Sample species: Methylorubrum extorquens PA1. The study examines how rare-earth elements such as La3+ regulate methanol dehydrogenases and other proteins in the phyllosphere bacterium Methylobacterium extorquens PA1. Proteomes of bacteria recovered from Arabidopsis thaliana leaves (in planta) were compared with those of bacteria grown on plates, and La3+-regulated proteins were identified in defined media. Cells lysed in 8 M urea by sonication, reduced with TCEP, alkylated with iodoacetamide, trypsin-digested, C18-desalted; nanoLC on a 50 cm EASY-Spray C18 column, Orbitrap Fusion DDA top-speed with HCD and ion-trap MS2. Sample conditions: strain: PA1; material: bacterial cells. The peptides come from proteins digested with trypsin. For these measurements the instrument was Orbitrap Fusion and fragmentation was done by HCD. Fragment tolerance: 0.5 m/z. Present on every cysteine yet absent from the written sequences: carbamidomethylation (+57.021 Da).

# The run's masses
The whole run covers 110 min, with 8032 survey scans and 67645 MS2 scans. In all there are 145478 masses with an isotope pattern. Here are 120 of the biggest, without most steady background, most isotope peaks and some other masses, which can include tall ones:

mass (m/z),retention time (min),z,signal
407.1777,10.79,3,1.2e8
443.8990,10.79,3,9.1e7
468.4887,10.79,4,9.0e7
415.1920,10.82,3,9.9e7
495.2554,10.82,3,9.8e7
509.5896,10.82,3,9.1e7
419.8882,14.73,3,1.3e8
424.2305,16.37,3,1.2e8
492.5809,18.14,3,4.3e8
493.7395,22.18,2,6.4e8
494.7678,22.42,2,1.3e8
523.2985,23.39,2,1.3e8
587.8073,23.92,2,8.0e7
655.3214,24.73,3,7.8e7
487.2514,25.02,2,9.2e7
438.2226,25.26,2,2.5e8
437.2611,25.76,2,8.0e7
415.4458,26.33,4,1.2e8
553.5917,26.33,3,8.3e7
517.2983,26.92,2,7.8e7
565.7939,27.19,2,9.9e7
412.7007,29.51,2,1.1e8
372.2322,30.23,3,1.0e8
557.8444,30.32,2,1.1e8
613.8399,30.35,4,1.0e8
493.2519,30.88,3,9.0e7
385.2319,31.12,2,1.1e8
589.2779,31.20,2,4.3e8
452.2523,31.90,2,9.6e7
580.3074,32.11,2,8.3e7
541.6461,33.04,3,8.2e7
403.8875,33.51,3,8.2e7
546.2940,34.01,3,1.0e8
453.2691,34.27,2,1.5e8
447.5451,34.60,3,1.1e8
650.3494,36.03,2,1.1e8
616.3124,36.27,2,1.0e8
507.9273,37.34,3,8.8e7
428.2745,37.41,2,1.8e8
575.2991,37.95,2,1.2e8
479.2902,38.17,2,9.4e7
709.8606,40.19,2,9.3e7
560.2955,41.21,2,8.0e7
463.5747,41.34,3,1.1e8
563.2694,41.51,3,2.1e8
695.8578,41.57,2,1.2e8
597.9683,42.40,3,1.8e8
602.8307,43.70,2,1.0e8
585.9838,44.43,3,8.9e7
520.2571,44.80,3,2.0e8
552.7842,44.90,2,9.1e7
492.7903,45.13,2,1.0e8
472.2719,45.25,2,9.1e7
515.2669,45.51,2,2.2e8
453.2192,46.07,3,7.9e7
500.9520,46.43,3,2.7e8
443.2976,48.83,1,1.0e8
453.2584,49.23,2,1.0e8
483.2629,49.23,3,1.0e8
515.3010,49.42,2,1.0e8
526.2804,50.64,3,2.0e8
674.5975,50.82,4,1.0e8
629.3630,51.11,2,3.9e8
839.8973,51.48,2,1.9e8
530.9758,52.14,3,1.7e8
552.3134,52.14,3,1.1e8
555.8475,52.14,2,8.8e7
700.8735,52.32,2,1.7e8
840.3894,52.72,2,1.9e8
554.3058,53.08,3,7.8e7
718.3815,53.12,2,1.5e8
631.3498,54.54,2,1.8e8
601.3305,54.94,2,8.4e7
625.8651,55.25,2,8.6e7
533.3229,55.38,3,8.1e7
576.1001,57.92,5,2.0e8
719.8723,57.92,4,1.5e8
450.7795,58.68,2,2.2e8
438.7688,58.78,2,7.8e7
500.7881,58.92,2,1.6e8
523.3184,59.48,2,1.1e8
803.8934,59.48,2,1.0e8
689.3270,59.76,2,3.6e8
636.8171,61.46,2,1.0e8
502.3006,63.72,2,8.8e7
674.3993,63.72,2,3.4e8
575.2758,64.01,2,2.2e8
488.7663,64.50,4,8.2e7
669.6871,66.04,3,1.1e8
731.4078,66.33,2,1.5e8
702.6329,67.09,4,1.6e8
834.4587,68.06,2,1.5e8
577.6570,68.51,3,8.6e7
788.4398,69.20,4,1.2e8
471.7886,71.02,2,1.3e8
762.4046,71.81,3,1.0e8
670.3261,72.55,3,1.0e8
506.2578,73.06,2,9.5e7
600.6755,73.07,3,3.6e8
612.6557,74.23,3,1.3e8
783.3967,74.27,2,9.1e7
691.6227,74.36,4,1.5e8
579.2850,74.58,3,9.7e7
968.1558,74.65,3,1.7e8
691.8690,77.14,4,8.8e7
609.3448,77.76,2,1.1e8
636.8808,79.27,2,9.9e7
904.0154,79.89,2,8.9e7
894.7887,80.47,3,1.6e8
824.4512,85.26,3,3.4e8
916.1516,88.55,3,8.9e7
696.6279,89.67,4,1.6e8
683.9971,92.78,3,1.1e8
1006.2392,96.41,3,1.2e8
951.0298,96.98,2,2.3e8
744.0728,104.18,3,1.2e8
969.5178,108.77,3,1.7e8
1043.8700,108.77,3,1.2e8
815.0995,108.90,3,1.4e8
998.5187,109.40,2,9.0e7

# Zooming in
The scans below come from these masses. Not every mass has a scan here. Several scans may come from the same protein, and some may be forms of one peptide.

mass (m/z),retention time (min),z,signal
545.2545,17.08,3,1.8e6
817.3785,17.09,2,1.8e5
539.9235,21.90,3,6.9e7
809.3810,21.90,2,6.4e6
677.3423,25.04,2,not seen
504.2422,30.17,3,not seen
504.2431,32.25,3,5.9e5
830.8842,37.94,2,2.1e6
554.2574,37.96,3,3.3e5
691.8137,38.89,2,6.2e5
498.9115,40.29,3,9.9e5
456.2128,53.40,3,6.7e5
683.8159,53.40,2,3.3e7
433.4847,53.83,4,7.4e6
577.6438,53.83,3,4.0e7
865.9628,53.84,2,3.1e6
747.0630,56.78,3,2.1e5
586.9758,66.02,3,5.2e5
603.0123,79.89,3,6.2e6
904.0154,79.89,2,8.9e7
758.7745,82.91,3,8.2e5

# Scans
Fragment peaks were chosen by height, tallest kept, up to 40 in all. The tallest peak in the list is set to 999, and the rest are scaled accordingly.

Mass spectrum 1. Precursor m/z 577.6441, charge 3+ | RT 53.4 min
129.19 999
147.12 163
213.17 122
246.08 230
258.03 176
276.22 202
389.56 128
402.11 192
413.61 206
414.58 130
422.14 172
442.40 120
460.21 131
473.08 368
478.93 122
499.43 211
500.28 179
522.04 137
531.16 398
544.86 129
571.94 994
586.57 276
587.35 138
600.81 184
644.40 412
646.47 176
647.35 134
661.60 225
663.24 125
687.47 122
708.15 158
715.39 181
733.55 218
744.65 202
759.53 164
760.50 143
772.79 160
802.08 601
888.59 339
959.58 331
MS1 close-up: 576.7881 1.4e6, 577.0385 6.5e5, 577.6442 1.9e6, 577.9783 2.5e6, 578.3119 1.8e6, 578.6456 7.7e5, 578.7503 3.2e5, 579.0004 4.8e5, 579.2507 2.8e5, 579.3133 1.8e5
Peptide matches:
1. KDDTALKAEIDAALEK (secure)
Ion assignments: y1 +K (147.12); y2 +E (276.22); y6 (646.47); y7 +I (759.53); y8 +E (888.59); y9 +A (959.58); y14 2+ (744.65); y15 2+ +D (802.08); b6 (644.40); b8 2+ +KA (422.14); y1-H2O (129.19); b4 or y4 (460.21); b5 or y5 (531.16); b11 2+ or y11 2+ (600.81); p-H2O 3+ (571.94)

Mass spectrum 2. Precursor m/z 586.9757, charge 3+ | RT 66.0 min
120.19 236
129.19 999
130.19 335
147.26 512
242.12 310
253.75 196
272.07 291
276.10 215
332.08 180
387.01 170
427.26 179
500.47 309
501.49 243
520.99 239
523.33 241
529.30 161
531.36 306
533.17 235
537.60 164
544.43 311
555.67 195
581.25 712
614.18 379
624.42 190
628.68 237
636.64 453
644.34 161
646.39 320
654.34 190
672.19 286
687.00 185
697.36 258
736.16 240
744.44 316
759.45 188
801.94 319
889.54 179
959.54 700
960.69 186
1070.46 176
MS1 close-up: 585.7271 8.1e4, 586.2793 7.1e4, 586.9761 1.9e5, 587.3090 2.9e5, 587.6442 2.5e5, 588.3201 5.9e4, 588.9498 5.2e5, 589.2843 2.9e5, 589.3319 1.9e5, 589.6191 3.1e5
Compared with scan 1, this peptide measures about 27.99 Da heavier. Recurring here: that scan's y1, y2, y6, y7, y9, y14 2+ and y15 2+. Shifted by that mass: scan 1's b6 to 672.19.
Peptide matches:
1. [Formyl]-KDDTALKAEIDAALEK (probable)
Ion assignments: y1 +K (147.26); y2 +E (276.10); y5 +AAL (531.36); y6 +D (646.39); y7 +I (759.45); y9 +AE (959.54); y10 2+ +K (544.43); y12 2+ +AL (636.64); y13 2+ +T (687.00); y14 2+ +D (744.44); y15 2+ +D (801.94); b2 +[Formyl]-KD (272.07); b3 +D (387.01); b6 +TAL (672.19); b6-H2O (654.34); b8-H2O 2+ (427.26); a6 (644.34); a1 or y1-H2O (129.19); p-H2O 3+ (581.25); y9 iso1 (960.69)

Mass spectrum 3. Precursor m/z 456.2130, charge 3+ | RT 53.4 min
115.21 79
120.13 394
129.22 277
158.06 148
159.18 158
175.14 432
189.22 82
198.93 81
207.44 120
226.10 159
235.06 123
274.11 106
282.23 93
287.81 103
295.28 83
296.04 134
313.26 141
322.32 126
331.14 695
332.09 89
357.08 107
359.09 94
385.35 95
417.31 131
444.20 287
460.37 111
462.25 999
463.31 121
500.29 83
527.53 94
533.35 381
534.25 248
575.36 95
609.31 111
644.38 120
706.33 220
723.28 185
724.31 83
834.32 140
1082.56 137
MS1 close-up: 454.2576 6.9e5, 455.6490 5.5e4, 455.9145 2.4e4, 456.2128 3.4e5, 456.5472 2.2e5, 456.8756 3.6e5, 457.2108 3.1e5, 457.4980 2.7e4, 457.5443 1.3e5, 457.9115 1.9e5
Peptide matches:
1. MPQSFDQAMGVR (secure)
Ion assignments: y1 +R (175.14); y2 +V (274.11); y4 +MG (462.25); y5 +A (533.35); b2 2+ +MP (115.21); b3 +Q (357.08); b6 +SFD (706.33); b7 +Q (834.32); y1-NH3 (158.06); y3-H2O (313.26); y11-H2O 2+ (609.31); y3 or y6 2+ (331.14); immonium F (120.13); y4 iso1 (463.31)

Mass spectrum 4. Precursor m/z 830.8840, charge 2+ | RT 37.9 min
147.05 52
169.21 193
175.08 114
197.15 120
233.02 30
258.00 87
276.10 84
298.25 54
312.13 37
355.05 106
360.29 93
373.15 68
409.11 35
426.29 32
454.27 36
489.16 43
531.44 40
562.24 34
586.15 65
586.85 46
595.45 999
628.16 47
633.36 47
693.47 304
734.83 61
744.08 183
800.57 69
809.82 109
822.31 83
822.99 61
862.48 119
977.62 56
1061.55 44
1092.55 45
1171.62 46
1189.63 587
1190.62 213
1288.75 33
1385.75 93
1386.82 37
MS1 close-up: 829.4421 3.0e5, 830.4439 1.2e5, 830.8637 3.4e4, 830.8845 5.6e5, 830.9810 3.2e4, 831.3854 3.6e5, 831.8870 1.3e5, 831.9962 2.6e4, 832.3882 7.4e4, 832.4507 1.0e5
Peptide matches:
1. [Carbamyl]-MTPVPDDTQASDGRK (probable)
Ion assignments: y3 +GRK (360.29); y5 +SD (562.24); y6 +A (633.36); y8 +TQ (862.48); y9 +D (977.62); y9 2+ (489.16); y10 +D (1092.55); y11 +P (1189.63); y11 2+ (595.45); y12 +V (1288.75); y13 +P (1385.75); y13 2+ (693.47); y14 2+ +T (744.08); b1 +[Carbamyl]-M (175.08); b2 +T (276.10); b3 +P (373.15); y11-H2O (1171.62); b2-H2O (258.00); b3-H2O (355.05); b4-H2O (454.27); y11 iso1 (1190.62); y13 iso1 (1386.82)

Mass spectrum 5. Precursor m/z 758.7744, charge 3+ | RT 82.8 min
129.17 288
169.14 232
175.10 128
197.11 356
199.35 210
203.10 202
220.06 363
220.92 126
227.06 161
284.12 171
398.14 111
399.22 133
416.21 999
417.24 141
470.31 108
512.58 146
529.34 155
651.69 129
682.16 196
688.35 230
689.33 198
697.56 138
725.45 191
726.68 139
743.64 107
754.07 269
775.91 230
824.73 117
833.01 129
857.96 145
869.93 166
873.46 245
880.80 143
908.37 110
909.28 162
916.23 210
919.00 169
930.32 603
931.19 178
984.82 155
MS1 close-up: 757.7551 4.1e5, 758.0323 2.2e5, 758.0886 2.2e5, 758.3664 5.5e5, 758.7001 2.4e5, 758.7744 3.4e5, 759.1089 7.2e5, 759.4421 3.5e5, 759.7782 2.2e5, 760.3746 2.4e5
Peptide matches: unknown

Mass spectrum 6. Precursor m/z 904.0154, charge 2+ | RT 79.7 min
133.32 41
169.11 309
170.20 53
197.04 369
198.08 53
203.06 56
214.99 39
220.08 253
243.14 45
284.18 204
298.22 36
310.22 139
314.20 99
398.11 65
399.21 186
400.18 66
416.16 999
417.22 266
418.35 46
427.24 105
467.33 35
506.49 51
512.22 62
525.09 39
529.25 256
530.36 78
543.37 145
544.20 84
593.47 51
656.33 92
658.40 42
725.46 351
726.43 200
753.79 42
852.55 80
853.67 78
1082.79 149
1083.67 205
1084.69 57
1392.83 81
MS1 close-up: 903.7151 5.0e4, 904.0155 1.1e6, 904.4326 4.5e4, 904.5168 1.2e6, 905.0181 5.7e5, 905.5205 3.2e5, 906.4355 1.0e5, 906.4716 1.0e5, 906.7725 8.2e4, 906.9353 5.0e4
Peptide matches:
1. IEAILKEEGVPVLPVSN (secure)
Ion assignments: y2 +SN (220.08); y4 +PV (416.16); y5 +L (529.25); y7 +PV (725.46); b2 +IE (243.14); b3 +A (314.20); b4 +I (427.24); b10 (1082.79); y2-NH3 (203.06); y4-H2O (398.11); y5-NH3 (512.22); a2 (214.99); a4 or y4-NH3 (399.21); y4 iso1 (417.22); y5 iso1 (530.36); y7 iso1 (726.43)

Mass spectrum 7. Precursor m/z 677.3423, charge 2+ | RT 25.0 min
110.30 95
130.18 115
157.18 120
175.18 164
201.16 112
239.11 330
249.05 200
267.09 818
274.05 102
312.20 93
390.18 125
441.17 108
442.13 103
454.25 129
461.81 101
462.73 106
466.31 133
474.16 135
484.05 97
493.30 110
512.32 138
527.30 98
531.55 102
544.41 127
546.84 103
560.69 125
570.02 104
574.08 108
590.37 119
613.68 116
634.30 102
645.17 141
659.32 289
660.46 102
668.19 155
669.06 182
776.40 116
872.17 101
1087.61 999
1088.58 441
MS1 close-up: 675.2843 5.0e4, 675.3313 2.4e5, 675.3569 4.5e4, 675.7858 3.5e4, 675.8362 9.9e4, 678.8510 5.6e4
Peptide matches:
1. HEPTLVTADASGR (probable)
Ion assignments: y1 +R (175.18); y4 +ASG (390.18); y8 (776.40); y11 +PTL (1087.61); y11 2+ (544.41); b2 +HE (267.09); b12 2+ (590.37); y1-H2O (157.18); b2-H2O (249.05); a2 (239.11); b6-H2O or y7-H2O (659.32); p-H2O 2+ (668.19); y11 iso1 (1088.58)

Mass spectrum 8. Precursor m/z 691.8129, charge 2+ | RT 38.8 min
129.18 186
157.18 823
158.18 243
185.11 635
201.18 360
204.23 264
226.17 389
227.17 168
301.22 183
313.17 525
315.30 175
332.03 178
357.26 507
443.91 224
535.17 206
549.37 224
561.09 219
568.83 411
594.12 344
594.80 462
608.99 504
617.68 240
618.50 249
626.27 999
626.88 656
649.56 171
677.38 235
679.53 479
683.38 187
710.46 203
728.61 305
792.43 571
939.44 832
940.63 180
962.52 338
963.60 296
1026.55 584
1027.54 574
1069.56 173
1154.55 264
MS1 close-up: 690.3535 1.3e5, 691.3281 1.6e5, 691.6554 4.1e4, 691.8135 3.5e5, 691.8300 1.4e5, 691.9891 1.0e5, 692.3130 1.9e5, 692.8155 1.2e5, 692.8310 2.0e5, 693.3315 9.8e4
Peptide matches:
1. MPQSFDQAM[Oxidation]GVR (secure)
Ion assignments: y5 (549.37); y6 +Q (677.38); y7 +D (792.43); y8 +F (939.44); y9 +S (1026.55); y10 +Q (1154.55); y11 2+ +P (626.27); b3 +MPQ (357.26); y1-H2O (157.18); y3-H2O (313.17); a2 (201.18); y8 iso1 (940.63)

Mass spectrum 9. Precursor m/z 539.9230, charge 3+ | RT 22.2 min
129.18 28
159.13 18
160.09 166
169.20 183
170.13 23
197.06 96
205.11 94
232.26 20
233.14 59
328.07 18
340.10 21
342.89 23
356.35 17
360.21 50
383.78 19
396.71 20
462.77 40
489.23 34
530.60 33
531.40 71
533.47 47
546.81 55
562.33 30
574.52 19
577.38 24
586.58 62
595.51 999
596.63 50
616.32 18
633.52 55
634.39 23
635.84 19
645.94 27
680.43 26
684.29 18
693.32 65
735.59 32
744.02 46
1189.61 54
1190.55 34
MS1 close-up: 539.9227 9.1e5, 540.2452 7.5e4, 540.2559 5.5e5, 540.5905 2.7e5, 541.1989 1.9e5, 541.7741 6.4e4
Against scan 4, this peptide measures about 43.01 Da lighter. The peaks in common include that scan's y3, y5, y6, y9 2+, y11, y11 2+, y13 2+ and y14 2+. Shifted by that mass: scan 4's b2 to 233.14.
Peptide matches:
1. MTPVPDDTQASDGRK (secure)
Ion assignments: y3 +GRK (360.21); y5 +SD (562.33); y6 +A (633.52); y9 2+ +DTQ (489.23); y10 2+ +D (546.81); y11 +P (1189.61); y11 2+ (595.51); y13 2+ +PV (693.32); y14 2+ +T (744.02); b2 +MT (233.14); y1-H2O (129.18); a2 (205.11); y6 iso1 (634.39); y11 iso1 (1190.55)

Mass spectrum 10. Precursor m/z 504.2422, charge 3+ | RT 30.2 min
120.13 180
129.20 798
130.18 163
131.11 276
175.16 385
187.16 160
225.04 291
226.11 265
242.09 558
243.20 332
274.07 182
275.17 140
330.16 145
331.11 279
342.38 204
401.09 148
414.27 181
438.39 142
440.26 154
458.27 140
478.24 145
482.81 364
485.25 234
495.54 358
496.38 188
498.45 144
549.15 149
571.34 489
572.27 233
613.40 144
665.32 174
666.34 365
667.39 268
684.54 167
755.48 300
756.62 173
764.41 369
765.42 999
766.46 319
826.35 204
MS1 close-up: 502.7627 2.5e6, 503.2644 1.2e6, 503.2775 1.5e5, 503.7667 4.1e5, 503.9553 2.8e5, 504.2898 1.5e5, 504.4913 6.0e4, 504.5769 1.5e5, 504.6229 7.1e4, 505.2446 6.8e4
Peptide matches:
1. KMPQSFDQAM[Oxidation]GVR (secure)
Ion assignments: y1 +R (175.16); y2 +V (274.07); y3 +G (331.11); y4 +M[Oxidation] (478.24); y5 +A (549.15); b4 (485.25); b2-H2O (242.09); p-H2O 3+ (498.45); immonium F (120.13)

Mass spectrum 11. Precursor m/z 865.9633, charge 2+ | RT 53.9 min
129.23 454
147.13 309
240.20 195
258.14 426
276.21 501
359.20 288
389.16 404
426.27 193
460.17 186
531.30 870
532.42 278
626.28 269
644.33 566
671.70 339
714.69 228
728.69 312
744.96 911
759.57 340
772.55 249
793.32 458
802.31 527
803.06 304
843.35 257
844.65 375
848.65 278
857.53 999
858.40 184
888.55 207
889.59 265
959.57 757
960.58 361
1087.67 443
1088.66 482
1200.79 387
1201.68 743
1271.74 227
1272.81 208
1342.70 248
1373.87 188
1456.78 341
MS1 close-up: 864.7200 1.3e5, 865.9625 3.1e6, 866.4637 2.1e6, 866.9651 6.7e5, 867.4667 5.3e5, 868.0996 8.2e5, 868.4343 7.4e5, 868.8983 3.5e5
The same neutral mass as scan 1, in a different charge state and at about the same time. Shared peaks include that scan's b6, y1, y2, y7, y8, y9 and y15 2+.
Peptide matches:
1. KDDTALKAEIDAALEK (secure)
Ion assignments: y1 +K (147.13); y2 +E (276.21); y3 +L (389.16); y7 (759.57); y8 +E (888.55); y9 +A (959.57); y10 +K (1087.67); y11 +L (1200.79); y15 2+ (802.31); b3 +KDD (359.20); b4 +T (460.17); b6 +AL (644.33); b7 +K (772.55); b8 +A (843.35); b13 (1342.70); b14 2+ +L (728.69); y1-H2O (129.23); b6-H2O (626.28); b5 or y5 (531.30); y12 or b12 (1271.74); y9 iso1 (960.58)

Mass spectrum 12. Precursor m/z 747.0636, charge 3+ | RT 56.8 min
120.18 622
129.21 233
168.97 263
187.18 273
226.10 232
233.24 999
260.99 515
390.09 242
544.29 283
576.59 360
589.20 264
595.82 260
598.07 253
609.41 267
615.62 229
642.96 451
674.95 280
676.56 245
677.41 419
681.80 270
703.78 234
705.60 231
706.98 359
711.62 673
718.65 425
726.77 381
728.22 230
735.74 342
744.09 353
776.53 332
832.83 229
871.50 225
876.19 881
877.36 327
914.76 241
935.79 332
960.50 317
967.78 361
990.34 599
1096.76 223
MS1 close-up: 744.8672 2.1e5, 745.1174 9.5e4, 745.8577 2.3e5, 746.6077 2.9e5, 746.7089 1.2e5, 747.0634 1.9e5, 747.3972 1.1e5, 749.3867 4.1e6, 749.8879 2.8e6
Compared with scan 7, this peptide measures about 885.50 Da heavier. Shared peaks include that scan's y4, y8 and y11 2+.
Peptide matches:
1. FLLDPTAKHEPTLVTADASGR (probable)
Ion assignments: y4 (390.09); y7 +TAD (677.41); y8 +V (776.53); y11 2+ +PTL (544.29); y17 2+ (876.19); y19 2+ +LD (990.34); b2 +FL (260.99); b15 2+ (832.83); y9-H2O (871.50); a2 (233.24); y6 or b10 2+ (576.59); immonium F (120.18)

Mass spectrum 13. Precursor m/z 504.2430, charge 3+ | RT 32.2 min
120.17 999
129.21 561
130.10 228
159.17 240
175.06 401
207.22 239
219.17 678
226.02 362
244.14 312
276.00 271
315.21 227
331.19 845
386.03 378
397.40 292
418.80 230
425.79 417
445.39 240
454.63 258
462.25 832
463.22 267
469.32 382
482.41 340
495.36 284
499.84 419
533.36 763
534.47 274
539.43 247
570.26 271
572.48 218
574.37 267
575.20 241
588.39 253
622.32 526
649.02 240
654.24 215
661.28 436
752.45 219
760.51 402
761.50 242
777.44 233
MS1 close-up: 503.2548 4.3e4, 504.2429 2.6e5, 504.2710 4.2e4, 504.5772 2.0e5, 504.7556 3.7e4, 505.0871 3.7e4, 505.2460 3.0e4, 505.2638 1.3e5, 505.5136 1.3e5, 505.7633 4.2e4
Compared with scan 3, this peptide measures about 144.09 Da heavier. Shared peaks include scan 3's y1, y4 and y5.
Peptide matches:
1. KM[Oxidation]PQSFDQAMGVR (secure)
Ion assignments: y1 +R (175.06); y3 +GV (331.19); y4 +M (462.25); y5 +A (533.36); y6 +Q (661.28); b2 +KM[Oxidation] (276.00); b5 +PQS (588.39); b7 2+ +FD (425.79); b5-H2O or y10 2+ (570.26); immonium F (120.17); y4 iso1 (463.22); y5 iso1 (534.47)

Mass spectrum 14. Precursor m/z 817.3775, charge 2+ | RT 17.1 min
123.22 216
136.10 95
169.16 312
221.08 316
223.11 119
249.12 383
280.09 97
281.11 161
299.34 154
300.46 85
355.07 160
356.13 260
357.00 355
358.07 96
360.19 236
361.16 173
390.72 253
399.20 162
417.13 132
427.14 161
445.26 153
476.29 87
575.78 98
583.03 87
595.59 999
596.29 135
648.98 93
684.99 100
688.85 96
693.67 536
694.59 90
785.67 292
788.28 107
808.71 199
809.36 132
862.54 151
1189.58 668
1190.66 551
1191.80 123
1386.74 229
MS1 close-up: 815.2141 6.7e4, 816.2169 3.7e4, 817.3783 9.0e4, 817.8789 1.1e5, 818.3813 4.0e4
Relative to scan 9, this peptide measures about 15.99 Da heavier. The peaks in common include scan 9's y3, y11, y11 2+ and y13 2+. Shifted by that mass: that scan's b2 to 249.12.
Peptide matches:
1. M[Oxidation]TPVPDDTQASDGRK (probable)
Ion assignments: y3 +GRK (360.19); y8 (862.54); y11 +PDD (1189.58); y11 2+ (595.59); y13 2+ +PV (693.67); b2 +M[Oxidation]T (249.12); b4 +PV (445.26); b4-H2O (427.14); a2 (221.08); p-H2O 2+ (808.71); p-NH3 2+ (809.36); y11 iso1 (1190.66)

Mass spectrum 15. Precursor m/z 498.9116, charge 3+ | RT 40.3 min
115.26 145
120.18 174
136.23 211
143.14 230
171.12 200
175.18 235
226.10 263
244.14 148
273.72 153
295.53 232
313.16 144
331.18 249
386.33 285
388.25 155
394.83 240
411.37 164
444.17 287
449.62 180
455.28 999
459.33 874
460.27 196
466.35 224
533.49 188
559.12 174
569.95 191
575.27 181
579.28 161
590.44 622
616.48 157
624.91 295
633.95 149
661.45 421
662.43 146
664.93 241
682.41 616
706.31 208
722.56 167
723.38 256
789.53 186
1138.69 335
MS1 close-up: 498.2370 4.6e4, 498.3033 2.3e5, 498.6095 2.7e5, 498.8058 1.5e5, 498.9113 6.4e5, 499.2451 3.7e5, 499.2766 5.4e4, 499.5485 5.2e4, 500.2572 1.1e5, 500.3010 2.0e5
Compared with scan 3, this peptide measures about 128.10 Da heavier. Shared peaks include scan 3's b2 2+ and b6. Moved by the same mass: that scan's y4 to 590.44 (y5 here), y5 to 661.45 (y6 here).
Peptide matches:
1. MPQSFDQAMGVRK (secure)
Ion assignments: y4 (459.33); y5 +M (590.44); y6 +A (661.45); y6 2+ (331.18); y7 +Q (789.53); y10 +SFD (1138.69); y10 2+ (569.95); y11 2+ +Q (633.95); y12 2+ +P (682.41); y12 3+ (455.28); b2 2+ +MP (115.26); b6 (706.31); y11-H2O 2+ (624.91); immonium F (120.18); y4 iso1 (460.27); y6 iso1 (662.43)

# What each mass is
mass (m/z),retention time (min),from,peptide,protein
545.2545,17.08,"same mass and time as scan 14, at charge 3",M[Oxidation]TPVPDDTQASDGRK,mxaJ
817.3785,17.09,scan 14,M[Oxidation]TPVPDDTQASDGRK,mxaJ
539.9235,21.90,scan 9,MTPVPDDTQASDGRK,mxaJ
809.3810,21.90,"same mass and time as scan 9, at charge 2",MTPVPDDTQASDGRK,mxaJ
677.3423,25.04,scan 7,HEPTLVTADASGR,Sugar phosphate isomerase/epimerase (A0AAX3WA49)
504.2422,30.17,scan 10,KMPQSFDQAM[Oxidation]GVR,mxaJ
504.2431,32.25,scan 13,KM[Oxidation]PQSFDQAMGVR,mxaJ
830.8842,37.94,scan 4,[Carbamyl]-MTPVPDDTQASDGRK,mxaJ
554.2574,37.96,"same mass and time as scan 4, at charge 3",[Carbamyl]-MTPVPDDTQASDGRK,mxaJ
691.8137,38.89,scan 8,MPQSFDQAM[Oxidation]GVR,mxaJ
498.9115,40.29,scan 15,MPQSFDQAMGVRK,mxaJ
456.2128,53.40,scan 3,MPQSFDQAMGVR,mxaJ
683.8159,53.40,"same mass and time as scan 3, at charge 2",MPQSFDQAMGVR,mxaJ
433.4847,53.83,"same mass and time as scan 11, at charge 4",KDDTALKAEIDAALEK,mxaJ
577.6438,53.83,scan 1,KDDTALKAEIDAALEK,mxaJ
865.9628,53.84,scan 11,KDDTALKAEIDAALEK,mxaJ
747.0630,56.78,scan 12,FLLDPTAKHEPTLVTADASGR,Sugar phosphate isomerase/epimerase (A0AAX3WA49)
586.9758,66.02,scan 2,[Formyl]-KDDTALKAEIDAALEK,mxaJ
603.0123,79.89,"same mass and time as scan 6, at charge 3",IEAILKEEGVPVLPVSN,mxaJ
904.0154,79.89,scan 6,IEAILKEEGVPVLPVSN,mxaJ
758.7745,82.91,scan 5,unassigned,-

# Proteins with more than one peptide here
- Scans 1, 2, 3, 4, 6, 8, 9, 10, 11, 13, 14 and 15: 6 peptides of Methanol oxidation protein MxaJ (mxaJ, A0A2N9AKP6, Methylorubrum extorquens). These scans cover residues 237-279 and 284-300 of its 300 residues.
- Scans 7 and 12: 2 peptides of Sugar phosphate isomerase/epimerase (KEC54_15115, A0AAX3WA49, Methylorubrum extorquens). These scans cover residues 74-94 of its 297 residues.